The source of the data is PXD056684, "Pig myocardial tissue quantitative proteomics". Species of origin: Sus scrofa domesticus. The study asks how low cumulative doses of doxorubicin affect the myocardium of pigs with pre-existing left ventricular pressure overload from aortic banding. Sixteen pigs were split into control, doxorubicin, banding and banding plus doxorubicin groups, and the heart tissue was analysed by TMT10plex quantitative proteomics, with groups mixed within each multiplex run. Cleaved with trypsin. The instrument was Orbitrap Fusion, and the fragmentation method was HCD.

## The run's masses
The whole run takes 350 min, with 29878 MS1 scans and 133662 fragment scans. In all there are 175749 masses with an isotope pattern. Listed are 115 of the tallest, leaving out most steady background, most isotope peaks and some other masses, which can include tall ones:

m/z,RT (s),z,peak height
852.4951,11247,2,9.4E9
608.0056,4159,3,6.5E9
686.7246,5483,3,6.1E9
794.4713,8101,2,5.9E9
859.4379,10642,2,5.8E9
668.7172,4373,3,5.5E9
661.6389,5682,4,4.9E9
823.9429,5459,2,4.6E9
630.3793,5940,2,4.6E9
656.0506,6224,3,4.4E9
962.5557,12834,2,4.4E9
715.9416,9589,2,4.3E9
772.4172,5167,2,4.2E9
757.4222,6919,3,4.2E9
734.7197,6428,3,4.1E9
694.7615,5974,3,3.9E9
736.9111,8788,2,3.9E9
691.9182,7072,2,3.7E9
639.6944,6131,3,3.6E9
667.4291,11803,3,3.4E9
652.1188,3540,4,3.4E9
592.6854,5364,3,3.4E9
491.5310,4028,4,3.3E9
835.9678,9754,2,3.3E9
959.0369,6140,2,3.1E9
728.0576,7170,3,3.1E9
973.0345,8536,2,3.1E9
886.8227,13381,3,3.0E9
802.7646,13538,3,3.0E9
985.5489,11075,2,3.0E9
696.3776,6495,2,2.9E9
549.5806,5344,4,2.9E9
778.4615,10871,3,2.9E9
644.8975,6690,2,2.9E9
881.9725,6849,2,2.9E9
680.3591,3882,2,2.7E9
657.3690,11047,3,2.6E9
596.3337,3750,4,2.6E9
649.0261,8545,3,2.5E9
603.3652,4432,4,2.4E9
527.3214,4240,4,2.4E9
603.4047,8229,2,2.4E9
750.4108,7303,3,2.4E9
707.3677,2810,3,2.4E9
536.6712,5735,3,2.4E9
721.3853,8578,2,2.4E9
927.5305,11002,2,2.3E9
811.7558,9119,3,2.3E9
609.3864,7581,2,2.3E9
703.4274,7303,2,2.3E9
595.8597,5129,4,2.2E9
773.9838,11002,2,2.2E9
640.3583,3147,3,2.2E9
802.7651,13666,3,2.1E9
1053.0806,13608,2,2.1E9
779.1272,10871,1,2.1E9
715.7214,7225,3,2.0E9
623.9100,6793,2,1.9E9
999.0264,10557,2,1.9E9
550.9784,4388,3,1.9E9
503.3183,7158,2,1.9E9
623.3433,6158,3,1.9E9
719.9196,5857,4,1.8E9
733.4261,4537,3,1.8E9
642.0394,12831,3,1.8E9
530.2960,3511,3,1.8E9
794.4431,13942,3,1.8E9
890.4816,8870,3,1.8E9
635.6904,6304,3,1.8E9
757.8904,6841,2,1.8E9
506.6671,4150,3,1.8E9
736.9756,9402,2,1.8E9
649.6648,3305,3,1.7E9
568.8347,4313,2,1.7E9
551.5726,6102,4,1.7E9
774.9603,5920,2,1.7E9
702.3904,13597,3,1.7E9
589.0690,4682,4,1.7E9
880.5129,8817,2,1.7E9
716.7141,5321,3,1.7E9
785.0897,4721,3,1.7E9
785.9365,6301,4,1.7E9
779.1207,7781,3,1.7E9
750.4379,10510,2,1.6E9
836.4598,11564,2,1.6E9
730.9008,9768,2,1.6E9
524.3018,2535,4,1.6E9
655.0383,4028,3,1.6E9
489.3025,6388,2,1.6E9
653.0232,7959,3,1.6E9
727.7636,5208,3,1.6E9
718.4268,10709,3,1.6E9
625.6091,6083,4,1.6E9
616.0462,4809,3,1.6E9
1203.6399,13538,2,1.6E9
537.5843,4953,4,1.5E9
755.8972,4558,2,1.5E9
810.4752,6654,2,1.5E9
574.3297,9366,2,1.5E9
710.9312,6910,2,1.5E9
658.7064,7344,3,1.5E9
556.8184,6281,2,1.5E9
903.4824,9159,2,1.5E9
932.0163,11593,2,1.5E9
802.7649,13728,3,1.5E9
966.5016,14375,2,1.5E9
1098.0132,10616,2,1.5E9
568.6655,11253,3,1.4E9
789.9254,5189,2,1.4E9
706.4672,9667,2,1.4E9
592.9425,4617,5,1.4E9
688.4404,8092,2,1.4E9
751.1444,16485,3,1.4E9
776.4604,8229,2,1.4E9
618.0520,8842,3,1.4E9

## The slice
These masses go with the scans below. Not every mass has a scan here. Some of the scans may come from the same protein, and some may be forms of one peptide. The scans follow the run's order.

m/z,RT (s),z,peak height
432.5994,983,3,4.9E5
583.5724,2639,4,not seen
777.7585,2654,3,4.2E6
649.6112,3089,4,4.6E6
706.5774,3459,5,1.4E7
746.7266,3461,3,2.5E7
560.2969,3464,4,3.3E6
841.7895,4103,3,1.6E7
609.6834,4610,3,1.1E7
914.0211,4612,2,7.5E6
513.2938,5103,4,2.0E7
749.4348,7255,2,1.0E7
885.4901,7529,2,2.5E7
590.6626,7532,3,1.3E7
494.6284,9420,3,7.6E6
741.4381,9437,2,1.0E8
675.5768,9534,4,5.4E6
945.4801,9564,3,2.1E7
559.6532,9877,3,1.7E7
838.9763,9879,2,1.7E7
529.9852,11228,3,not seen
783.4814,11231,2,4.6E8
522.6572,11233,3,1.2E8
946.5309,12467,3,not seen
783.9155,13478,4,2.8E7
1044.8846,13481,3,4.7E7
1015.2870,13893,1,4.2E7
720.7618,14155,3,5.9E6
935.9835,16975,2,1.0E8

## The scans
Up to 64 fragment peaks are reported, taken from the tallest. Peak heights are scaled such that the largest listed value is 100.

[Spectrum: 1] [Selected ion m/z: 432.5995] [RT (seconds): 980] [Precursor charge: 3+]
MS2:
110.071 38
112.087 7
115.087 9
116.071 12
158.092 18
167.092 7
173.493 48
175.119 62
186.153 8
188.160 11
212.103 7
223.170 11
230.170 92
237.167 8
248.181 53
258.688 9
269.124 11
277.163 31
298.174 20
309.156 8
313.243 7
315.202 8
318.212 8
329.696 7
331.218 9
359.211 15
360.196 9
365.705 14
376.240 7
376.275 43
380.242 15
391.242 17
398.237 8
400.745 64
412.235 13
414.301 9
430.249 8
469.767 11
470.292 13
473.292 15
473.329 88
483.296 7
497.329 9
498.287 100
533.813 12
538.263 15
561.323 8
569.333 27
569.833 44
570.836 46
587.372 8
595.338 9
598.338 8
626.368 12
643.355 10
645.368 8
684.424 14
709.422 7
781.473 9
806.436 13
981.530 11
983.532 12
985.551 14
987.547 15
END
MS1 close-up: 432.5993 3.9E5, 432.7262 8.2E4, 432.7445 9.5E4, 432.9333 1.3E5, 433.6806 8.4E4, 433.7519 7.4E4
Best hit: (+229.16)-ERPPNPK(+229.16)
Estimated confidence: 99%
Alternatives: none in contention
Source protein: NADH dehydrogenase ubiquinone flavoprotein 3, mitochondrial isoform X1 (A0A480JTE4)
Identified fragments: y(1) = 376.275; y(2) = 473.329; y(2)^2 = 237.167; y(3) = 587.372; y(4) = 684.424; y(5) = 781.473; y(5)^2 = 391.242; b(1) = 359.211; b(4) = 709.422; b(5)^2 = 412.235; b(2)-NH3 = 498.287; b(3)-NH3 = 595.338; b(3)-NH3^2 = 298.174; b(5)-NH3 = 806.436; a(1) = 331.218; internal-PPN = 309.156; imm. R-NH3 = 112.087; cleaved tag = 230.170

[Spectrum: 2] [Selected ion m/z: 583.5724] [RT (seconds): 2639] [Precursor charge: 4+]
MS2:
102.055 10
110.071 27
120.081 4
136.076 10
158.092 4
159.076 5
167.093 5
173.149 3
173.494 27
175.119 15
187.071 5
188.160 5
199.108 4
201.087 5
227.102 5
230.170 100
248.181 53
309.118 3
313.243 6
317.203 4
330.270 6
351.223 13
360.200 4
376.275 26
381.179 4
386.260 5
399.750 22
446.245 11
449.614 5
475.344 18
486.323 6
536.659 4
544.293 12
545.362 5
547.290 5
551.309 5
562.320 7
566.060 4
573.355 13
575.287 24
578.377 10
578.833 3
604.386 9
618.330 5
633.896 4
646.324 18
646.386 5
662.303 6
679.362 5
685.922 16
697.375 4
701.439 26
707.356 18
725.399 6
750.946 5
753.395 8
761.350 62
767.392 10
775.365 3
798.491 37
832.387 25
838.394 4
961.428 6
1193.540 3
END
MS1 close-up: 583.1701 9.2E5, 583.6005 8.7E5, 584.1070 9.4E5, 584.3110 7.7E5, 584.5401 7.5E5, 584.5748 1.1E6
Best hit: (+229.16)-SEEADAESQK(+229.16)PPEVK(+229.16)
Estimated confidence: 99%
Alternatives: none in contention
Source protein: NADH dehydrogenase ubiquinone flavoprotein 3, mitochondrial isoform X1 (A0A480JTE4)
Identified fragments: y(1) = 376.275; y(2) = 475.344; y(3) = 604.386; y(4) = 701.439; y(4)^2 = 351.223; y(5) = 798.491; y(5)^2 = 399.750; y(6)^2 = 578.377; y(8)^2 = 685.922; b(1) = 317.203; b(2) = 446.245; b(3) = 575.287; b(4) = 646.324; b(5) = 761.350; b(6) = 832.387; b(7) = 961.428; b(10)^2 = 767.392; y(7)-NH3^2 = 633.896; a(3) = 547.290; a(4) = 618.330; internal-AD-CO = 159.076; internal-AD = 187.071; internal-PE-CO = 199.108; internal-EA = 201.087; internal-PE = 227.102; internal-QK(+229.16) = 486.323; internal-SQK(+229.16) = 573.355; imm. E = 102.055; cleaved tag = 230.170

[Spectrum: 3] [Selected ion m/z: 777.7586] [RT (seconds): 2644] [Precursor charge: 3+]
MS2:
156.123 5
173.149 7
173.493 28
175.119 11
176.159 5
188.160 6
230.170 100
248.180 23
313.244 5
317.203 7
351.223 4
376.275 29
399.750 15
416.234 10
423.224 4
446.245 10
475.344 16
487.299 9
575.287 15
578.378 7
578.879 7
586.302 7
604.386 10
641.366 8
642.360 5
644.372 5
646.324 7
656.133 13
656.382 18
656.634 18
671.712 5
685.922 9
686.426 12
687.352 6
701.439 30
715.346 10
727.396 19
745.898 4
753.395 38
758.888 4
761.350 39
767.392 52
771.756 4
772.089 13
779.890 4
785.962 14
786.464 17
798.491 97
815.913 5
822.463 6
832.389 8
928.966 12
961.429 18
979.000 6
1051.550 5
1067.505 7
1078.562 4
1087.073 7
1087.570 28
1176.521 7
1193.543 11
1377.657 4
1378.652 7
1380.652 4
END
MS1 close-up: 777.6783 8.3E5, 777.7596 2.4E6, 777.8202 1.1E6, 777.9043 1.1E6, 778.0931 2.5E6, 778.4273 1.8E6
Same neutral mass as scan 2, in a different charge state and at about the same time. Recurring here: scan 2's y(2), y(3), y(4), y(4)^2, y(5), y(5)^2, y(6)^2 and y(8)^2.
Best hit: (+229.16)-SEEADAESQK(+229.16)PPEVK(+229.16)
Estimated confidence: 99%
Alternatives: none in contention
Source protein: NADH dehydrogenase ubiquinone flavoprotein 3, mitochondrial isoform X1 (A0A480JTE4)
Identified fragments: y(1) = 376.275; y(2) = 475.344; y(3) = 604.386; y(4) = 701.439; y(4)^2 = 351.223; y(5) = 798.491; y(5)^2 = 399.750; y(6)^2 = 578.378; y(8)^2 = 685.922; y(10)^2 = 785.962; b(1) = 317.203; b(2) = 446.245; b(3) = 575.287; b(4) = 646.324; b(5) = 761.350; b(6) = 832.389; b(7) = 961.429; b(9) = 1176.521; b(10)^2 = 767.392; b(11)^2 = 815.913; b(13)^2 = 928.966; precursor-H2O^3 = 771.756; precursor-NH3^3 = 772.089; internal-PPEV = 423.224; cleaved tag = 230.170; y(6)^2 isotope = 578.879; y(8)^2 isotope = 686.426; y(10)^2 isotope = 786.464

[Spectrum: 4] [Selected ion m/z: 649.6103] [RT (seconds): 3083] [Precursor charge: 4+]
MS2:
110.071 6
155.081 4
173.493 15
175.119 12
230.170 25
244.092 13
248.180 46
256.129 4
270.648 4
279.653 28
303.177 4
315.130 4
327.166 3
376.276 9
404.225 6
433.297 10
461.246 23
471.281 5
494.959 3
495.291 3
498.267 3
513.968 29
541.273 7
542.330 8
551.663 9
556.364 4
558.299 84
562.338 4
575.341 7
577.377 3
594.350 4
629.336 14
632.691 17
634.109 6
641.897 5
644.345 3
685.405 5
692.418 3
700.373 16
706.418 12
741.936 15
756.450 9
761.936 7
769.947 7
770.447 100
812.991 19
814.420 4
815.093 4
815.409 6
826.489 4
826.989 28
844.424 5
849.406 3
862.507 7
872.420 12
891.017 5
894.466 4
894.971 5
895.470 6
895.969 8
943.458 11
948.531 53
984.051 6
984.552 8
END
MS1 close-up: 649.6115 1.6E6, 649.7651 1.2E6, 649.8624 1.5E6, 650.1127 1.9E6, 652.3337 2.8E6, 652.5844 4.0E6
Best hit: (+229.16)-K(+229.16)ALRPEEEAGIAGDAAPGTAGR
Estimated confidence: 99%
Alternatives: none in contention
Source protein: NADH dehydrogenase ubiquinone flavoprotein 3, mitochondrial isoform X1 (A0A480JTE4)
Identified fragments: y(1) = 175.119; y(3) = 303.177; y(4) = 404.225; y(5) = 461.246; y(6) = 558.299; y(6)^2 = 279.653; y(7) = 629.336; y(8) = 700.373; y(10) = 872.420; y(11) = 943.458; b(6)^2 = 577.377; b(7)^2 = 641.897; b(8)^2 = 706.418; b(8)^3 = 471.281; b(9)^2 = 741.936; b(9)^3 = 494.959; b(10)^2 = 770.447; b(10)^3 = 513.968; b(11)^2 = 826.989; b(11)^3 = 551.663; b(12)^2 = 862.507; b(12)^3 = 575.341; b(13)^2 = 891.017; b(13)^3 = 594.350; b(14)^2 = 948.531; b(14)^3 = 632.691; b(15)^2 = 984.051; y(6)-NH3 = 541.273; y(6)-H2O^2 = 270.648; b(10)-NH3^2 = 761.936; internal-PG = 155.081; internal-AGD = 244.092; internal-PGT = 256.129; internal-AGDA = 315.130; internal-APGT = 327.166; cleaved tag = 230.170; b(9)^3 isotope = 495.291; b(15)^2 isotope = 984.552

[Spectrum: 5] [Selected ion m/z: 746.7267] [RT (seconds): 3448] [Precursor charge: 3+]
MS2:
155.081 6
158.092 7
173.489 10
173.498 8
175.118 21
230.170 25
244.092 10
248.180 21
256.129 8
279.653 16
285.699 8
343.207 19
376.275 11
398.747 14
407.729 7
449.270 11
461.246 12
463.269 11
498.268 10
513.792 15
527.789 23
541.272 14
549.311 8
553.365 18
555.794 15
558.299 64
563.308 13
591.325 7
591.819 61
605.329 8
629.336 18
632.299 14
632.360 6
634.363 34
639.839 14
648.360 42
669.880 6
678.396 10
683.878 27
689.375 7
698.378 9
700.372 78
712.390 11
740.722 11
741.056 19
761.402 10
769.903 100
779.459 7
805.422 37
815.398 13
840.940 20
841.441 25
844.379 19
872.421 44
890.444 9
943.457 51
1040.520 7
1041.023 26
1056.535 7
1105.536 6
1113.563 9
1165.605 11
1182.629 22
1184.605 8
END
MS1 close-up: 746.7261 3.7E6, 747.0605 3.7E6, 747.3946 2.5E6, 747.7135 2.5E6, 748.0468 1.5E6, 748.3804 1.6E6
Compared with scan 4, the neutral mass is about 357.25 Da lighter. Shared peaks include that scan's y(1), y(5), y(6), y(6)^2, y(7), y(8), y(10) and y(11). Shifted by that mass, divided by the ion's charge: that scan's b(6)^2 to 398.747 (b(5)^2 here), b(7)^2 to 463.269 (b(6)^2 here), b(8)^2 to 527.789 (b(7)^2 here), b(9)^2 to 563.308 (b(8)^2 here), b(10)^2 to 591.819 (b(9)^2 here).
Best hit: (+229.16)-ALRPEEEAGIAGDAAPGTAGR
Estimated confidence: 99%
Alternatives: none in contention
Source protein: NADH dehydrogenase ubiquinone flavoprotein 3, mitochondrial isoform X1 (A0A480JTE4)
Identified fragments: y(1) = 175.118; y(5) = 461.246; y(6) = 558.299; y(6)^2 = 279.653; y(7) = 629.336; y(8) = 700.372; y(9) = 815.398; y(10) = 872.421; y(11) = 943.457; y(12) = 1056.535; y(13) = 1113.563; y(14) = 1184.605; b(3)^2 = 285.699; b(5)^2 = 398.747; b(6)^2 = 463.269; b(7)^2 = 527.789; b(8)^2 = 563.308; b(9) = 1182.629; b(9)^2 = 591.819; b(10)^2 = 648.360; b(11)^2 = 683.878; b(12)^2 = 712.390; b(13)^2 = 769.903; b(14)^2 = 805.422; b(15)^2 = 840.940; y(1)-NH3 = 158.092; y(6)-NH3 = 541.272; b(3)-NH3 = 553.365; b(5)-NH3 = 779.459; b(9)-NH3 = 1165.605; precursor-H2O^3 = 740.722; precursor-NH3^3 = 741.056; internal-PG = 155.081; internal-AGD = 244.092; internal-PGT = 256.129; cleaved tag = 230.170; b(15)^2 isotope = 841.441

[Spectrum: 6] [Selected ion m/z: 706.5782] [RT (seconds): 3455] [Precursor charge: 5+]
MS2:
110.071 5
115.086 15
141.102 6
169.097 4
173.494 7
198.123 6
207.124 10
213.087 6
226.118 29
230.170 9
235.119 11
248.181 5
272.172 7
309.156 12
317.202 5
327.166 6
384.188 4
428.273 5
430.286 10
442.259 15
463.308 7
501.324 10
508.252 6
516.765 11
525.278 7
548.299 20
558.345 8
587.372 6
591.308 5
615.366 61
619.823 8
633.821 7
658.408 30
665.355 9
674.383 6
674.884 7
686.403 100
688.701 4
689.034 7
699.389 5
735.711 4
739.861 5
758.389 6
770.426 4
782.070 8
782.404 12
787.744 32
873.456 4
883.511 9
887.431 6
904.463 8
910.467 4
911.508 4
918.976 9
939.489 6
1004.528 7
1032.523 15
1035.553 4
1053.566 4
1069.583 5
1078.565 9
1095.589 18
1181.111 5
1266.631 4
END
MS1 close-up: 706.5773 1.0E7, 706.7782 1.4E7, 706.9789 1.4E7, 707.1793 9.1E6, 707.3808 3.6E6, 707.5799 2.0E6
Best hit: (+229.16)-SLAGGAPQTGVPAEARPGPQQPHPDLAAAERPR
Estimated confidence: 99%
Alternatives: none in contention
Source protein: NADH dehydrogenase ubiquinone flavoprotein 3, mitochondrial isoform X1 (A0A480JTE4)
Identified fragments: y(2) = 272.172; y(3) = 428.273; y(6) = 699.389; y(7) = 770.426; y(8) = 883.511; y(8)^2 = 442.259; y(10) = 1095.589; y(10)^2 = 548.299; y(12)^2 = 665.355; y(17)^2 = 918.976; y(19)^3 = 688.701; y(22)^2 = 1181.111; y(22)^3 = 787.744; y(25)^3 = 873.456; b(1) = 317.202; b(2) = 430.286; b(3) = 501.324; b(4) = 558.345; b(5) = 615.366; b(6) = 686.403; b(8) = 911.508; b(10) = 1069.583; y(10)-NH3 = 1078.565; y(17)-NH3^2 = 910.467; a(5) = 587.372; a(6) = 658.408; internal-AP-CO = 141.102; internal-AP = 169.097; internal-PQ-CO = 198.123; internal-PH-CO = 207.124; internal-PD = 213.087; internal-PQ = 226.118; internal-PH = 235.119; internal-PQT-H2O = 309.156; internal-PQT = 327.166; internal-PQTG = 384.188; internal-PGPQQ = 508.252; internal-PAEAR = 525.278; imm. H = 110.071; cleaved tag = 230.170; y(19)^3 isotope = 689.034

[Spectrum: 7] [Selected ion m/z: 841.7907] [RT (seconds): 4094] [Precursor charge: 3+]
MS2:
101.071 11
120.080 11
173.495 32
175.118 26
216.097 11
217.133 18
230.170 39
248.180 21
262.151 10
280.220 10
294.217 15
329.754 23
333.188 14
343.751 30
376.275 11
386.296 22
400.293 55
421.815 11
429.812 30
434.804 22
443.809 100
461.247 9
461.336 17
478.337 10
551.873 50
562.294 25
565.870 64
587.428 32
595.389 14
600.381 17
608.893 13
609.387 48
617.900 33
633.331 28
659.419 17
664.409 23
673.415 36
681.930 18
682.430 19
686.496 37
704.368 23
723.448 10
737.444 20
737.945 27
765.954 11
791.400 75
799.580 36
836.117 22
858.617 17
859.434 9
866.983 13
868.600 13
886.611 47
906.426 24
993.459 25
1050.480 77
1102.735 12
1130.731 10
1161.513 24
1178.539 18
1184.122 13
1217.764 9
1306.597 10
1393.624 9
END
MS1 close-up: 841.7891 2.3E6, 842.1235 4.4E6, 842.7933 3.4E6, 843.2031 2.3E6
Best hit: (+229.16)-K(+229.16)VLSPFSQQGSDSAATQASR
Estimated confidence: 99%
Alternatives: none in contention
Source protein: NADH dehydrogenase ubiquinone flavoprotein 3, mitochondrial isoform X1 (A0A480JTE4)
Identified fragments: y(1) = 175.118; y(2) = 262.151; y(3) = 333.188; y(4) = 461.247; y(5) = 562.294; y(6) = 633.331; y(7) = 704.368; y(8) = 791.400; y(9) = 906.426; y(10) = 993.459; y(11) = 1050.480; y(12) = 1178.539; y(13) = 1306.597; y(14) = 1393.624; b(1) = 587.428; b(1)^2 = 294.217; b(2) = 686.496; b(2)^2 = 343.751; b(3) = 799.580; b(3)^2 = 400.293; b(4) = 886.611; b(4)^2 = 443.809; b(6) = 1130.731; b(6)^2 = 565.870; b(7) = 1217.764; b(7)^2 = 609.387; b(8)^2 = 673.415; b(9)^2 = 737.444; b(10)^2 = 765.954; b(12)^2 = 866.983; y(12)-NH3 = 1161.513; b(4)-H2O = 868.600; b(4)-H2O^2 = 434.804; b(7)-H2O^2 = 600.381; b(8)-H2O^2 = 664.409; a(4) = 858.617; a(6) = 1102.735; precursor-NH3^3 = 836.117; internal-SQ = 216.097; imm. Q = 101.071; imm. F = 120.080; cleaved tag = 230.170; b(9)^2 isotope = 737.945

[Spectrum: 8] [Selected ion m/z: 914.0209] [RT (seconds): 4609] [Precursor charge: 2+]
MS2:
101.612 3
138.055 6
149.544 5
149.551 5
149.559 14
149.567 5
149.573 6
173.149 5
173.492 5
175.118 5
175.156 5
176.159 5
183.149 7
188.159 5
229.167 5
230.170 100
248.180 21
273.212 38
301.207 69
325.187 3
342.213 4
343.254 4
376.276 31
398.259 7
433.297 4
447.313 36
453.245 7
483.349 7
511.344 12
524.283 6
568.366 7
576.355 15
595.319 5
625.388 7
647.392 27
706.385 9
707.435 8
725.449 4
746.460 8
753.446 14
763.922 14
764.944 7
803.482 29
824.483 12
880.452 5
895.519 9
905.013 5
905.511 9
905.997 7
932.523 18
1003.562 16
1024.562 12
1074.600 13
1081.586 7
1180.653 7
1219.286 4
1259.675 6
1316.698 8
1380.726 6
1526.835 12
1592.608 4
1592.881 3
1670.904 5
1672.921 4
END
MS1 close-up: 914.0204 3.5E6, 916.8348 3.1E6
Best hit: (+229.16)-APLGGQAAEGVAEAK(+229.16)
Estimated confidence: 99%
Alternatives: none in contention
Source protein: NADH dehydrogenase ubiquinone flavoprotein 3, mitochondrial isoform X1 (A0A480JTE4)
Identified fragments: y(1) = 376.276; y(2) = 447.313; y(3) = 576.355; y(4) = 647.392; y(5) = 746.460; y(6) = 803.482; y(7) = 932.523; y(8) = 1003.562; y(9) = 1074.600; y(11) = 1259.675; y(12) = 1316.698; y(14) = 1526.835; y(14)^2 = 763.922; b(1) = 301.207; b(2) = 398.259; b(3) = 511.344; b(4) = 568.366; b(5) = 625.388; b(6) = 753.446; b(7) = 824.483; b(8) = 895.519; b(9) = 1024.562; b(10) = 1081.586; b(11) = 1180.653; b(13) = 1380.726; y(13)-H2O^2 = 706.385; a(1) = 273.212; a(3) = 483.349; a(6) = 725.449; precursor-H2O^2 = 905.013; precursor-NH3^2 = 905.511; internal-PLGG = 325.187; internal-PLGGQ = 453.245; internal-PLGGQA = 524.283; cleaved tag = 230.170

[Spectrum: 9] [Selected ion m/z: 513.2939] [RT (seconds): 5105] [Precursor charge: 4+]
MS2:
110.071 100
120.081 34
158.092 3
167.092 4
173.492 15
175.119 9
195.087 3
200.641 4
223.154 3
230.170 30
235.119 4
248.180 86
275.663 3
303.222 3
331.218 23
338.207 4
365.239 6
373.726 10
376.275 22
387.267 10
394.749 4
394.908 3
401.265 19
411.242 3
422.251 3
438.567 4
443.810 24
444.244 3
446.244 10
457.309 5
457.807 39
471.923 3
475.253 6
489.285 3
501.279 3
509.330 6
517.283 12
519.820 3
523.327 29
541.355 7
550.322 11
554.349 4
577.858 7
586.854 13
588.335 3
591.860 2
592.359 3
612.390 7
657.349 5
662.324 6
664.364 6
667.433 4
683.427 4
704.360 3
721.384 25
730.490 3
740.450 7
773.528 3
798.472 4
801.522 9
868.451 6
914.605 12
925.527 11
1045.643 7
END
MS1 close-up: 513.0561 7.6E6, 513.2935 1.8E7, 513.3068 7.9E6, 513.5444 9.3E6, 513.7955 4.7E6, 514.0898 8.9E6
Best hit: unassigned

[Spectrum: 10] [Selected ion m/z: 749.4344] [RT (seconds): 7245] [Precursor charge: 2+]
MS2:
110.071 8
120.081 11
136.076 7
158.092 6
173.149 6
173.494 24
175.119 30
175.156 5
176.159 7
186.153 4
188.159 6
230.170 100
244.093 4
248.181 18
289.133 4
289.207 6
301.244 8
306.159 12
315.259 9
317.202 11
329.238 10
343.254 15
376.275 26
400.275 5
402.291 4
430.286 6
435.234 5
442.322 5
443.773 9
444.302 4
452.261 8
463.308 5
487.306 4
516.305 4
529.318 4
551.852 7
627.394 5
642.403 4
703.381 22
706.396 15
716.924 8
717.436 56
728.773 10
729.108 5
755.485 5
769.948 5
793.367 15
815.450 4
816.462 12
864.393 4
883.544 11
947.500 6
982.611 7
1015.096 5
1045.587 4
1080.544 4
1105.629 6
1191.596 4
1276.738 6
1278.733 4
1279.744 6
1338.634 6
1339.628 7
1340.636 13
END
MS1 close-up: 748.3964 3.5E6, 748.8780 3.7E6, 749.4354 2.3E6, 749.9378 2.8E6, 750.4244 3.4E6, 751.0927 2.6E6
Best hit: (+229.16)-VAEILQVPPM(+15.99)R
Estimated confidence: 85%
Alternatives: none in contention
Source protein: NADH dehydrogenase [ubiquinone] flavoprotein 2, mitochondrial (NDUFV2, A0A287BG40)
Identified fragments: y(1) = 175.119; b(1) = 329.238; b(2) = 400.275; b(3) = 529.318; b(4) = 642.403; b(5) = 755.485; b(6) = 883.544; b(7) = 982.611; y(1)-NH3 = 158.092; y(4)-CH4SO = 452.261; y(10)-CH4SO = 1105.629; a(1) = 301.244; precursor-CH4SO^2 = 717.436; cleaved tag = 230.170

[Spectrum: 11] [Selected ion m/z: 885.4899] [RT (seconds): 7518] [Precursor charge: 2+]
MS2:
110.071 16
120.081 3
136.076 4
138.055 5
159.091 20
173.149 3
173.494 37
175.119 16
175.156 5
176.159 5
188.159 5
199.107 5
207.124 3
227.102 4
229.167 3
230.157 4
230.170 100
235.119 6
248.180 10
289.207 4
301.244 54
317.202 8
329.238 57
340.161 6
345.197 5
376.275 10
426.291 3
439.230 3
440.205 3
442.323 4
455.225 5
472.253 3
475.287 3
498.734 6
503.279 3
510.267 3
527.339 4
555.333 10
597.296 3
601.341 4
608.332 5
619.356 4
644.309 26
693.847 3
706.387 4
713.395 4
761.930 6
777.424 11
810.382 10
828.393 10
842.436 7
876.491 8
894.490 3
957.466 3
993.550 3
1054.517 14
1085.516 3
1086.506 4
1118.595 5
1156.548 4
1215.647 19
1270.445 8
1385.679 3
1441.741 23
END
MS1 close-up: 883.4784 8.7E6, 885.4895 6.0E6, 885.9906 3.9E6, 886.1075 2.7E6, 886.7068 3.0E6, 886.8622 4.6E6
Best hit: (+229.16)-VPEPGGQVASPLFSR
Estimated confidence: 99%
Alternatives: none in contention
Source protein: NADH dehydrogenase ubiquinone flavoprotein 3, mitochondrial isoform X1 (A0A480JTE4)
Identified fragments: y(1) = 175.119; y(5) = 619.356; y(6) = 706.387; y(7) = 777.424; y(8) = 876.491; y(11) = 1118.595; y(12) = 1215.647; y(12)^2 = 608.332; y(14) = 1441.741; b(1) = 329.238; b(2) = 426.291; b(3) = 555.333; b(7) = 894.490; b(8) = 993.550; y(5)-H2O = 601.341; a(1) = 301.244; a(3) = 527.339; internal-PGGQ = 340.161; internal-PGGQV = 439.230; internal-PGGQVA = 510.267; imm. F = 120.081; cleaved tag = 230.170
Another precursor seems to contribute: (+229.16)-DSPDPSWAALPPHPDEGALPAER, charge 3, m/z 885.44; its peaks: y(4) = 472.253; b(4) = 644.309; y(7) = 713.395; b(6) = 828.393; y(8) = 842.436; y(9) = 957.466; y(10) = 1054.517; b(8) = 1085.516; b(9) = 1156.548; y(13) = 1385.679

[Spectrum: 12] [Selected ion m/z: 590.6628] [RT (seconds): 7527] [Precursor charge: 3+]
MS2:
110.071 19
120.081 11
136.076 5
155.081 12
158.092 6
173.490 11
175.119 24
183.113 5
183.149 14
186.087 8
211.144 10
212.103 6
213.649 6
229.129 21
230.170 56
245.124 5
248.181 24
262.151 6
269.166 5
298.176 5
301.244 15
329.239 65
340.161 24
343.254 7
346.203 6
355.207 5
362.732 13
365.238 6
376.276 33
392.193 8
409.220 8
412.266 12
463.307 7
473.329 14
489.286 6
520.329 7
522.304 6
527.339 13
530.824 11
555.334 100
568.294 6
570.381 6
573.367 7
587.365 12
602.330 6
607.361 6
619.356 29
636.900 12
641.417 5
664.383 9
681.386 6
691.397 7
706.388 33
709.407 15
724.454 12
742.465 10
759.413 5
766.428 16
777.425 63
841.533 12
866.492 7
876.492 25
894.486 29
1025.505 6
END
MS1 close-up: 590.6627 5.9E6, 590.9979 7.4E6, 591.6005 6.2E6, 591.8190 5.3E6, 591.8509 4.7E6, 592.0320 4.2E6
Same neutral mass as scan 11, at another charge and at about the same time. The peaks in common include that scan's b(1), b(3), b(7), y(1), y(5), y(6), y(7) and y(8).
Best hit: (+229.16)-VPEPGGQVASPLFSR
Estimated confidence: 99%
Alternatives: none in contention
Source protein: NADH dehydrogenase ubiquinone flavoprotein 3, mitochondrial isoform X1 (A0A480JTE4)
Identified fragments: y(1) = 175.119; y(2) = 262.151; y(3) = 409.220; y(4) = 522.304; y(5) = 619.356; y(6) = 706.388; y(7) = 777.425; y(8) = 876.492; b(1) = 329.239; b(3) = 555.334; b(5) = 709.407; b(6) = 766.428; b(7) = 894.486; y(1)-NH3 = 158.092; y(2)-NH3 = 245.124; y(3)-NH3 = 392.193; y(5)-NH3 = 602.330; y(7)-H2O = 759.413; b(5)-H2O = 691.397; a(1) = 301.244; a(3) = 527.339; a(7) = 866.492; internal-PG = 155.081; internal-PL-CO = 183.149; internal-GQ = 186.087; internal-PL = 211.144; internal-PGG = 212.103; internal-SPL = 298.176; internal-PGGQ = 340.161; imm. F = 120.081; cleaved tag = 230.170

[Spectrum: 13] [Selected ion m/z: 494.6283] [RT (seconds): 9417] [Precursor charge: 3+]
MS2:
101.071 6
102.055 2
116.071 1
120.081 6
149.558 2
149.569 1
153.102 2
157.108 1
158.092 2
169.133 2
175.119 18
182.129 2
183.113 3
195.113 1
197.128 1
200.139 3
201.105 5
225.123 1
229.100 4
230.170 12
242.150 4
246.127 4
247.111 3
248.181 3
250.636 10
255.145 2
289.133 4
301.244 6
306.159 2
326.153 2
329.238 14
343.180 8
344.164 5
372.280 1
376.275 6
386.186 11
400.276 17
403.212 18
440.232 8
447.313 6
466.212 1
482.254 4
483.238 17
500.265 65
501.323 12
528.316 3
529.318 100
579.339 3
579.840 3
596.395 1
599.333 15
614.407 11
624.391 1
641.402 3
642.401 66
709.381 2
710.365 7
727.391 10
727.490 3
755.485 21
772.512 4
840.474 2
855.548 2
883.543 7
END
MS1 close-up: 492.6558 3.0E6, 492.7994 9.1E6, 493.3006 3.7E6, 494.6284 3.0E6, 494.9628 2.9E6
Relative to scan 10, this peptide measures about 15.99 Da lighter. The peaks in common include scan 10's b(1), b(2), b(3), b(4), b(5), b(6) and y(1).
Best hit: (+229.16)-VAEILQVPPMR
Estimated confidence: 99%
Alternatives: none in contention
Source protein: NADH dehydrogenase [ubiquinone] flavoprotein 2, mitochondrial (NDUFV2, A0A287BG40)
Identified fragments: y(1) = 175.119; y(2) = 306.159; y(3) = 403.212; y(4) = 500.265; y(4)^2 = 250.636; y(5) = 599.333; y(6) = 727.391; y(7) = 840.474; b(1) = 329.238; b(2) = 400.276; b(3) = 529.318; b(4) = 642.401; b(5) = 755.485; b(6) = 883.543; y(1)-H2O = 157.108; y(1)-NH3 = 158.092; y(2)-NH3 = 289.133; y(3)-NH3 = 386.186; y(4)-H2O = 482.254; y(4)-NH3 = 483.238; y(6)-NH3 = 710.365; b(4)-H2O = 624.391; a(1) = 301.244; a(2) = 372.280; a(3) = 501.323; a(4) = 614.407; a(5) = 727.490; a(6) = 855.548; internal-VP-CO = 169.133; internal-PP = 195.113; internal-VP = 197.128; internal-PM-CO = 201.105; internal-PM = 229.100; internal-LQ = 242.150; internal-PPM = 326.153; imm. Q = 101.071; imm. E = 102.055; cleaved tag = 230.170

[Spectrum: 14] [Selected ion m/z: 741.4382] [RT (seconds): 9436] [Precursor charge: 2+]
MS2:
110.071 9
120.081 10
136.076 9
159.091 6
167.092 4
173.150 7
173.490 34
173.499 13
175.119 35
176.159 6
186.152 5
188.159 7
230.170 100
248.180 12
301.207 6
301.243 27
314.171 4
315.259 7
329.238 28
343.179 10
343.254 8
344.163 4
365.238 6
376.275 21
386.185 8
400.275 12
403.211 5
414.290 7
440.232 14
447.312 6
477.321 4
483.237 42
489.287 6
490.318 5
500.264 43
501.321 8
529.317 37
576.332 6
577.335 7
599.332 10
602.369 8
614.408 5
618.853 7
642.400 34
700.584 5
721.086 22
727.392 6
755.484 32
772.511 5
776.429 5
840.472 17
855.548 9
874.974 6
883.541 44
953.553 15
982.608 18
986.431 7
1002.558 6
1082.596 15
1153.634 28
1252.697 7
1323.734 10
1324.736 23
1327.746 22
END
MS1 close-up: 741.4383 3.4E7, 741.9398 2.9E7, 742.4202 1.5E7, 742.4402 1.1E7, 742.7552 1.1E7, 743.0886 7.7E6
The same neutral mass as scan 13, at another charge and at about the same time. The peaks in common include that scan's b(5), b(6), y(1), y(3), y(4), y(5), y(6) and y(7).
Best hit: (+229.16)-VAEILQVPPMR
Estimated confidence: 99%
Alternatives: none in contention
Source protein: NADH dehydrogenase [ubiquinone] flavoprotein 2, mitochondrial (NDUFV2, A0A287BG40)
Identified fragments: y(1) = 175.119; y(3) = 403.211; y(4) = 500.264; y(5) = 599.332; y(6) = 727.392; y(7) = 840.472; y(8) = 953.553; y(9) = 1082.596; y(10) = 1153.634; b(1) = 329.238; b(2) = 400.275; b(3) = 529.317; b(4) = 642.400; b(5) = 755.484; b(6) = 883.541; b(7) = 982.608; y(3)-NH3 = 386.185; y(4)-NH3 = 483.237; a(1) = 301.243; a(3) = 501.321; a(4) = 614.408; a(6) = 855.548; internal-AEI = 314.171; cleaved tag = 230.170

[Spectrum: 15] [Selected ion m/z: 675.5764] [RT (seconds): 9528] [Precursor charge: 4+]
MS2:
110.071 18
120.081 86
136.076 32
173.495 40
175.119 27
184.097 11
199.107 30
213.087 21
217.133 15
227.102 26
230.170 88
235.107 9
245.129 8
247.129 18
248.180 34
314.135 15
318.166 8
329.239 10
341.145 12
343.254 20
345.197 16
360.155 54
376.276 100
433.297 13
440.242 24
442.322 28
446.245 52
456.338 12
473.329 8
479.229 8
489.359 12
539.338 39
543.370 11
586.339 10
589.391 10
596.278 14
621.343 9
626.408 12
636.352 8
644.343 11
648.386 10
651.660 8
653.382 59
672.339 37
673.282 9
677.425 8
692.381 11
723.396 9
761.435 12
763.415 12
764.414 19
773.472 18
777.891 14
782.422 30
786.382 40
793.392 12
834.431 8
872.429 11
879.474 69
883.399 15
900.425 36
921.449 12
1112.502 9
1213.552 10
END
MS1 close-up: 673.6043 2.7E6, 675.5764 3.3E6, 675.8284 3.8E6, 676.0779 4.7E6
Best hit: (+229.16)-DTPENNPDTPFDFTPENYK(+229.16)
Estimated confidence: 99%
Alternatives: none in contention
Source protein: NADH dehydrogenase [ubiquinone] flavoprotein 2, mitochondrial (NDUFV2, A0A287BG40)
Identified fragments: y(1) = 376.276; y(2) = 539.338; y(3) = 653.382; y(4) = 782.422; y(5) = 879.474; y(5)^2 = 440.242; b(1) = 345.197; b(2) = 446.245; b(4) = 672.339; b(5) = 786.382; b(6) = 900.425; b(8) = 1112.502; b(9) = 1213.552; y(3)-NH3 = 636.352; y(4)-H2O = 764.414; b(6)-NH3 = 883.399; a(4) = 644.343; a(6) = 872.429; internal-TP = 199.107; internal-PD = 213.087; internal-PF-CO = 217.133; internal-PE = 227.102; internal-PF = 245.129; internal-PDT = 314.135; internal-PEN = 341.145; internal-PFD = 360.155; internal-PDTPFD = 673.282; imm. F = 120.081; imm. Y = 136.076; cleaved tag = 230.170

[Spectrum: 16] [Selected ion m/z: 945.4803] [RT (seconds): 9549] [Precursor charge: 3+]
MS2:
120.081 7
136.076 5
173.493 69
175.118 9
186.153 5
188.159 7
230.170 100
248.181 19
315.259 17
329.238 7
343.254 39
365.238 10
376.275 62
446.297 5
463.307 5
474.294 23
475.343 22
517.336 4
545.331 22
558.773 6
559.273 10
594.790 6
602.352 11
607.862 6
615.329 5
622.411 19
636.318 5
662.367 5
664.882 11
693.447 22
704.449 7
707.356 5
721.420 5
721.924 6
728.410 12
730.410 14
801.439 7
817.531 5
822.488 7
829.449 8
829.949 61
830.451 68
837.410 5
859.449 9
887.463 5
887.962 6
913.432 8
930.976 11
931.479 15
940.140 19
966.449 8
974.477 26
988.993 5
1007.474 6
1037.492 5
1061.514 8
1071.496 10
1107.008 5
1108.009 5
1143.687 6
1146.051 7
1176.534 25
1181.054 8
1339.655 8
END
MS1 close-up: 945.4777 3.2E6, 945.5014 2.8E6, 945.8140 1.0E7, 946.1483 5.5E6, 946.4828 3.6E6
Best hit: unidentified
Seems to contain ions of: (+229.16)-QAEGLSEDGAAMAVEPTQIQLSK(+229.16), charge 3, m/z 944.50; its peaks: y(1) = 376.275; y(2) = 463.307; b(4) = 615.329; y(4) = 704.449; b(5) = 728.410; y(5) = 817.531; y(8) = 1143.687

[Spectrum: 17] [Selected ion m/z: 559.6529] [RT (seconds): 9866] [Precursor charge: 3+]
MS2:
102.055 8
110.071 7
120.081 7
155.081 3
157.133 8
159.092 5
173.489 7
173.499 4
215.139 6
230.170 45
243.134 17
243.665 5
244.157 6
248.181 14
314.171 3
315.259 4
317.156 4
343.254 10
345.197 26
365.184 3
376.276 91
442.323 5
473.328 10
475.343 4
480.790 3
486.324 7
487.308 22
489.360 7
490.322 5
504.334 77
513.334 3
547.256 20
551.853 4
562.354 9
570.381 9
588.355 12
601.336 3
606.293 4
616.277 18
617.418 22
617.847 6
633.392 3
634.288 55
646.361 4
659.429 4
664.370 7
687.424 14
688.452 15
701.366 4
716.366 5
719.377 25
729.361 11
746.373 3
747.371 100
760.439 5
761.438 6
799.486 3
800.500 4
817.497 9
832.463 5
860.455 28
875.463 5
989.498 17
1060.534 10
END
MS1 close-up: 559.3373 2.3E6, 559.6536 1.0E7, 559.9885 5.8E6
Best hit: (+229.16)-N(+0.98)SDSILEAIQK(+229.16)
Estimated confidence: 99%
Alternatives: none in contention
Source protein: NADH dehydrogenase [ubiquinone] flavoprotein 2, mitochondrial (NDUFV2, A0A287BG40)
Identified fragments: y(1) = 376.276; y(2) = 504.334; y(3) = 617.418; y(4) = 688.452; y(5) = 817.497; b(1) = 345.197; b(3) = 547.256; b(4) = 634.288; b(5) = 747.371; b(6) = 860.455; b(7) = 989.498; b(8) = 1060.534; y(2)-H2O = 486.324; y(2)-NH3 = 487.308; y(2)-NH3^2 = 244.157; y(5)-H2O = 799.486; y(7)-H2O^2 = 513.334; b(4)-H2O = 616.277; b(5)-H2O = 729.361; a(4) = 606.293; a(5) = 719.377; a(6) = 832.463; internal-LE-CO = 215.139; internal-LE = 243.134; internal-LEA = 314.171; imm. E = 102.055; cleaved tag = 230.170

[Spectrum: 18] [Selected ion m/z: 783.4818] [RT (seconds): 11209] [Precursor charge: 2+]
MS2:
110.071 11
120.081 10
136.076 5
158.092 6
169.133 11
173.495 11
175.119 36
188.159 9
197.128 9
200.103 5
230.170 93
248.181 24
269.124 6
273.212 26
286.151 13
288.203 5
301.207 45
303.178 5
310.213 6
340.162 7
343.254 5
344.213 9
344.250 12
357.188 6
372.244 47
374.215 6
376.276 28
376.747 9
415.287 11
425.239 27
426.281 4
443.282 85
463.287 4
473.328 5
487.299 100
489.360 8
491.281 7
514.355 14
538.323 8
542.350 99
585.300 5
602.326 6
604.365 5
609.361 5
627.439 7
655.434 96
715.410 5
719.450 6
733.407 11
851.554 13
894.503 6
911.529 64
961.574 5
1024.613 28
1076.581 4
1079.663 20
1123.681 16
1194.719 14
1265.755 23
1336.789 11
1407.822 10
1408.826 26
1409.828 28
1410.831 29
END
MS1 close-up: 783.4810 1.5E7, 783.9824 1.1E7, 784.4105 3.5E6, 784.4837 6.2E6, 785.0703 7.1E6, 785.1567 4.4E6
Best hit: (+229.16)-AAAVLPVLDLAQR
Estimated confidence: 99%
Alternatives: none in contention
Source protein: NADH dehydrogenase [ubiquinone] flavoprotein 2, mitochondrial (NDUFV2, A0A287BG40)
Identified fragments: y(1) = 175.119; y(2) = 303.178; y(3) = 374.215; y(4) = 487.299; y(5) = 602.326; y(6) = 715.410; y(8) = 911.529; y(9) = 1024.613; y(10) = 1123.681; y(11) = 1194.719; y(12) = 1265.755; b(1) = 301.207; b(2) = 372.244; b(3) = 443.282; b(4) = 542.350; b(5) = 655.434; b(7) = 851.554; b(9) = 1079.663; y(1)-NH3 = 158.092; y(2)-NH3 = 286.151; y(3)-NH3 = 357.188; y(5)-NH3 = 585.300; y(8)-NH3 = 894.503; a(1) = 273.212; a(2) = 344.250; a(3) = 415.287; a(4) = 514.355; a(5) = 627.439; internal-PV-CO = 169.133; internal-PV = 197.128; internal-AQ = 200.103; internal-VLP = 310.213; internal-PVLD = 425.239; internal-PVLDL = 538.323; internal-PVLDLA = 609.361; cleaved tag = 230.170

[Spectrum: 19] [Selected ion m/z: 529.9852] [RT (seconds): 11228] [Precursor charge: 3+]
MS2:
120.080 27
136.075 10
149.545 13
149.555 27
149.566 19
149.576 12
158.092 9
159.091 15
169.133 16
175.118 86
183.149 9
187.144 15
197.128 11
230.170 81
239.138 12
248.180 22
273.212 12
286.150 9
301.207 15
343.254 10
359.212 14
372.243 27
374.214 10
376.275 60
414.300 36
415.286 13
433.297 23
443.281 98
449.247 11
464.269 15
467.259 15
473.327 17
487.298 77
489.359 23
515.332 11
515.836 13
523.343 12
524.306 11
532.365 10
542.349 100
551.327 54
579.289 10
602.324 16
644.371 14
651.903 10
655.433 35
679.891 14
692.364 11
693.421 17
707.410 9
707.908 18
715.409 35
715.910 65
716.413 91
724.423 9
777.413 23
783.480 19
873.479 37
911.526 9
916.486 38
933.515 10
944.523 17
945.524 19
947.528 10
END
Best hit: not identified

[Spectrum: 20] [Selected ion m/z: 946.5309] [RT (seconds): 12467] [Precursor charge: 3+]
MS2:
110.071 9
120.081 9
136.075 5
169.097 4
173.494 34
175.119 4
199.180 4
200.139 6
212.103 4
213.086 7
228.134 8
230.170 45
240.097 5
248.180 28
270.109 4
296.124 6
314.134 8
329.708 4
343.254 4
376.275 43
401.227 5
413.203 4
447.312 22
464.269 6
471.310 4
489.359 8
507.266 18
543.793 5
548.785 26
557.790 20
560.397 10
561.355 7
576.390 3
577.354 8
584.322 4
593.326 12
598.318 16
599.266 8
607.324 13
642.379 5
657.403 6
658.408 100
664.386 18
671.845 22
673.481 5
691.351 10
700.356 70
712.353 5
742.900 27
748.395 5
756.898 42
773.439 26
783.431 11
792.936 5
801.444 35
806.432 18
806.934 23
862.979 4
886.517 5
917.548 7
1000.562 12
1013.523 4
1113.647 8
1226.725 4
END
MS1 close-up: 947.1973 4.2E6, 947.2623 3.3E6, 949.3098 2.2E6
Best hit: (+229.16)-YALSHPDTVEGLVLINIDPNAK(+229.16)
Estimated confidence: 99%
Alternatives: none in contention
Source protein: Protein NDRG2 (NDRG2, A0A4X1UXH8)
Identified fragments: y(1) = 376.275; y(2) = 447.312; y(3) = 561.355; y(4) = 658.408; y(4)^2 = 329.708; y(5) = 773.439; y(6) = 886.517; y(7) = 1000.562; y(8) = 1113.647; y(9) = 1226.725; b(2) = 464.269; b(3) = 577.354; b(4) = 664.386; b(5) = 801.444; b(5)^2 = 401.227; b(7) = 1013.523; b(7)^2 = 507.266; b(8)^2 = 557.790; b(9)^2 = 607.324; b(10)^2 = 671.845; b(11)^2 = 700.356; b(12)^2 = 756.898; b(13)^2 = 806.432; b(14)^2 = 862.979; b(5)-H2O = 783.431; b(8)-H2O^2 = 548.785; b(9)-H2O^2 = 598.318; b(11)-H2O^2 = 691.351; internal-IN-CO = 200.139; internal-PN = 212.103; internal-PD = 213.086; internal-IN = 228.134; internal-PDT-H2O = 296.124; internal-PDT = 314.134; internal-PDTV = 413.203; internal-PDTVEG = 599.266; imm. H = 110.071; imm. Y = 136.075; cleaved tag = 230.170; b(13)^2 isotope = 806.934

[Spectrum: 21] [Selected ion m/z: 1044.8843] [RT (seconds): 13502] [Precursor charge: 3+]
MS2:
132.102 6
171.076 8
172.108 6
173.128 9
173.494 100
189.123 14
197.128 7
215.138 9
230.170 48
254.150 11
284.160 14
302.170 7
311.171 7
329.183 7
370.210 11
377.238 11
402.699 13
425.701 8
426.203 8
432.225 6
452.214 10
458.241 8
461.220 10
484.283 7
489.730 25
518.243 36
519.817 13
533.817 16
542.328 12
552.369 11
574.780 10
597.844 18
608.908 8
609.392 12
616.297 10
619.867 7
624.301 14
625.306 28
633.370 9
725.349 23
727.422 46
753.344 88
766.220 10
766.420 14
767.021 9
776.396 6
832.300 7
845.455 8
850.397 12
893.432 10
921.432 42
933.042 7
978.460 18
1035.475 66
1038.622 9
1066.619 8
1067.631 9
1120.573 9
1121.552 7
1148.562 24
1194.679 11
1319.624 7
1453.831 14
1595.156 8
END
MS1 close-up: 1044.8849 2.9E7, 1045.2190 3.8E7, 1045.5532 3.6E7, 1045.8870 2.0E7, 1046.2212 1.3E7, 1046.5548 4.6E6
Best hit: (+229.16)-FSC(+57.02)EPAGGLTSLTEPPK(+229.16)GPGFGVQAGL
Estimated confidence: 90%
Alternatives: none in contention
Source protein: NADH dehydrogenase [ubiquinone] flavoprotein 2, mitochondrial (NDUFV2, A0A287BG40)
Identified fragments: y(1) = 132.102; y(2) = 189.123; y(9) = 845.455; y(13) = 1453.831; y(13)^2 = 727.422; b(1) = 377.238; b(3) = 624.301; b(4) = 753.344; b(5) = 850.397; b(6) = 921.432; b(7) = 978.460; b(8) = 1035.475; b(9) = 1148.562; y(4)-H2O = 370.210; a(4) = 725.349; internal-LTS-H2O = 284.160; internal-LTS = 302.170; internal-GGLT = 329.183; internal-FGVQ = 432.225; internal-PGFGV = 458.241; internal-PPK(+229.16) = 552.369; internal-PPK(+229.16)G = 609.392; cleaved tag = 230.170

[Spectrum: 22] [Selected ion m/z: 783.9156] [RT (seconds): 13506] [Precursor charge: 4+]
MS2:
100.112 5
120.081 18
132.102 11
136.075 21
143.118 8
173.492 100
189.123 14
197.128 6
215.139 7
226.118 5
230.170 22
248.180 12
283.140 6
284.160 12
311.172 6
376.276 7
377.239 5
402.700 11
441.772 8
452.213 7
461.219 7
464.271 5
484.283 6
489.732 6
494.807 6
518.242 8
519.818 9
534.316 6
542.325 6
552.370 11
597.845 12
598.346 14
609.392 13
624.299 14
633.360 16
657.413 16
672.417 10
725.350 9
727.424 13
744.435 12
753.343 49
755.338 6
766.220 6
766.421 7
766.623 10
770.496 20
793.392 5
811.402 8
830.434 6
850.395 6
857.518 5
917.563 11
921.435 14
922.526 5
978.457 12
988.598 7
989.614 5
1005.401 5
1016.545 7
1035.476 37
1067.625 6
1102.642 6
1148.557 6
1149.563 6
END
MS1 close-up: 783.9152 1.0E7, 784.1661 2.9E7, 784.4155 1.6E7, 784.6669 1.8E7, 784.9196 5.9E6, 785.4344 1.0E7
The same neutral mass as scan 21, at another charge and at about the same time. Shared peaks include that scan's b(5), b(6), b(7), b(8), b(9), y(1), y(2) and y(13)^2.
Best hit: (+229.16)-FSC(+57.02)EPAGGLTSLTEPPK(+229.16)GPGFGVQAGL
Estimated confidence: 90%
Alternatives: none in contention
Source protein: NADH dehydrogenase [ubiquinone] flavoprotein 2, mitochondrial (NDUFV2, A0A287BG40)
Identified fragments: y(1) = 132.102; y(2) = 189.123; y(13)^2 = 727.424; b(1) = 377.239; b(2) = 464.271; b(3) = 624.299; b(4) = 753.343; b(5) = 850.395; b(6) = 921.435; b(7) = 978.457; b(8) = 1035.476; b(9) = 1148.557; a(4) = 725.350; internal-PAG = 226.118; internal-PAGG = 283.140; internal-PPK(+229.16) = 552.370; internal-PPK(+229.16)G = 609.392; imm. F = 120.081; cleaved tag = 230.170; b(9) isotope = 1149.563

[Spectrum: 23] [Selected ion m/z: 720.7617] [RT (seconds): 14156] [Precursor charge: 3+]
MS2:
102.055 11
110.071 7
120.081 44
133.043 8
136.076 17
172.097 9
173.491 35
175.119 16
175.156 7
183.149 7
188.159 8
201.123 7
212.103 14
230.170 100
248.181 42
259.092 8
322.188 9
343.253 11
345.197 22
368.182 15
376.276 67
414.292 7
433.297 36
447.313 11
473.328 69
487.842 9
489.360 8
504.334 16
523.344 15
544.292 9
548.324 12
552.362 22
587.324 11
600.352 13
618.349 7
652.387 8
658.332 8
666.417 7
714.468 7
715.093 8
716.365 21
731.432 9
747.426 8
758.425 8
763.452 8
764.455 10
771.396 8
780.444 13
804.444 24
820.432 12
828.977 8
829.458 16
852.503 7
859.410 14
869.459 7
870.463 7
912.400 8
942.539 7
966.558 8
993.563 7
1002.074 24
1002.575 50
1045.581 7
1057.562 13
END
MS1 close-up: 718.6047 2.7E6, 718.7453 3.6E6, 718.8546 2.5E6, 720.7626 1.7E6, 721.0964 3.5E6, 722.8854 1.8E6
Best hit: (+229.16)-DIEEIIDELK(+229.16)AGK(+229.16)
Estimated confidence: 99%
Alternatives: none in contention
Source protein: NADH dehydrogenase [ubiquinone] flavoprotein 2, mitochondrial (NDUFV2, A0A287BG40)
Identified fragments: y(1) = 376.276; y(2) = 433.297; y(3) = 504.334; y(5)^2 = 487.842; y(6)^2 = 552.362; y(8)^2 = 666.417; b(1) = 345.197; b(3) = 587.324; b(4) = 716.365; b(5) = 829.458; b(6) = 942.539; b(7) = 1057.562; b(10)^2 = 828.977; precursor-NH3^3 = 715.093; imm. E = 102.055; cleaved tag = 230.170

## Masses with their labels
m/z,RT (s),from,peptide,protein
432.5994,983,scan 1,(+229.16)-ERPPNPK(+229.16),"NADH dehydrogenase ubiquinone flavoprotein 3, mitochondrial isoform X1 (A0A480JTE4)"
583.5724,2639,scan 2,(+229.16)-SEEADAESQK(+229.16)PPEVK(+229.16),"NADH dehydrogenase ubiquinone flavoprotein 3, mitochondrial isoform X1 (A0A480JTE4)"
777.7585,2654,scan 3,(+229.16)-SEEADAESQK(+229.16)PPEVK(+229.16),"NADH dehydrogenase ubiquinone flavoprotein 3, mitochondrial isoform X1 (A0A480JTE4)"
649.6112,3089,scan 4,(+229.16)-K(+229.16)ALRPEEEAGIAGDAAPGTAGR,"NADH dehydrogenase ubiquinone flavoprotein 3, mitochondrial isoform X1 (A0A480JTE4)"
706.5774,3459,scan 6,(+229.16)-SLAGGAPQTGVPAEARPGPQQPHPDLAAAERPR,"NADH dehydrogenase ubiquinone flavoprotein 3, mitochondrial isoform X1 (A0A480JTE4)"
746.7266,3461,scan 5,(+229.16)-ALRPEEEAGIAGDAAPGTAGR,"NADH dehydrogenase ubiquinone flavoprotein 3, mitochondrial isoform X1 (A0A480JTE4)"
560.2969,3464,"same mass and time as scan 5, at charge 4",(+229.16)-ALRPEEEAGIAGDAAPGTAGR,"NADH dehydrogenase ubiquinone flavoprotein 3, mitochondrial isoform X1 (A0A480JTE4)"
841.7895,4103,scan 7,(+229.16)-K(+229.16)VLSPFSQQGSDSAATQASR,"NADH dehydrogenase ubiquinone flavoprotein 3, mitochondrial isoform X1 (A0A480JTE4)"
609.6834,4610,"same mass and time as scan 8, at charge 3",(+229.16)-APLGGQAAEGVAEAK(+229.16),"NADH dehydrogenase ubiquinone flavoprotein 3, mitochondrial isoform X1 (A0A480JTE4)"
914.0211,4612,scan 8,(+229.16)-APLGGQAAEGVAEAK(+229.16),"NADH dehydrogenase ubiquinone flavoprotein 3, mitochondrial isoform X1 (A0A480JTE4)"
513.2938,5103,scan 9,no label,-
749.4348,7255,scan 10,(+229.16)-VAEILQVPPM(+15.99)R,NDUFV2
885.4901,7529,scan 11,(+229.16)-VPEPGGQVASPLFSR,"NADH dehydrogenase ubiquinone flavoprotein 3, mitochondrial isoform X1 (A0A480JTE4)"
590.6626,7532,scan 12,(+229.16)-VPEPGGQVASPLFSR,"NADH dehydrogenase ubiquinone flavoprotein 3, mitochondrial isoform X1 (A0A480JTE4)"
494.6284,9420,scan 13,(+229.16)-VAEILQVPPMR,NDUFV2
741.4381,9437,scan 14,(+229.16)-VAEILQVPPMR,NDUFV2
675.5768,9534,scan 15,(+229.16)-DTPENNPDTPFDFTPENYK(+229.16),NDUFV2
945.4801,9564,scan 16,no label,-
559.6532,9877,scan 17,(+229.16)-N(+0.98)SDSILEAIQK(+229.16),NDUFV2
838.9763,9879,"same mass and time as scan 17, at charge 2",(+229.16)-N(+0.98)SDSILEAIQK(+229.16),NDUFV2
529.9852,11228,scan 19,no label,-
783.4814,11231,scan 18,(+229.16)-AAAVLPVLDLAQR,NDUFV2
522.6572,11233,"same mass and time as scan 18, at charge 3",(+229.16)-AAAVLPVLDLAQR,NDUFV2
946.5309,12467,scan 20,(+229.16)-YALSHPDTVEGLVLINIDPNAK(+229.16),NDRG2
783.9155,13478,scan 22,(+229.16)-FSC(+57.02)EPAGGLTSLTEPPK(+229.16)GPGFGVQAGL,NDUFV2
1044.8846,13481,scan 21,(+229.16)-FSC(+57.02)EPAGGLTSLTEPPK(+229.16)GPGFGVQAGL,NDUFV2
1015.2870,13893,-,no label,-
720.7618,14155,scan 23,(+229.16)-DIEEIIDELK(+229.16)AGK(+229.16),NDUFV2
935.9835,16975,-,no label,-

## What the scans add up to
- Scans 1, 2, 3, 4, 5, 6, 7, 8, 11 and 12: 8 peptides of NADH dehydrogenase ubiquinone flavoprotein 3, mitochondrial isoform X1 (A0A480JTE4). These scans cover residues 44-50, 127-146, 197-229, 273-287, 336-365 and 392-413 of its 471 residues.
- Scans 10, 13, 14, 15, 17, 18, 21, 22 and 23: 6 peptides of NADH dehydrogenase [ubiquinone] flavoprotein 2, mitochondrial (NDUFV2, A0A287BG40). These scans cover residues 43-61, 76-88, 101-111, 144-154, 200-212 and 223-249 of its 249 residues.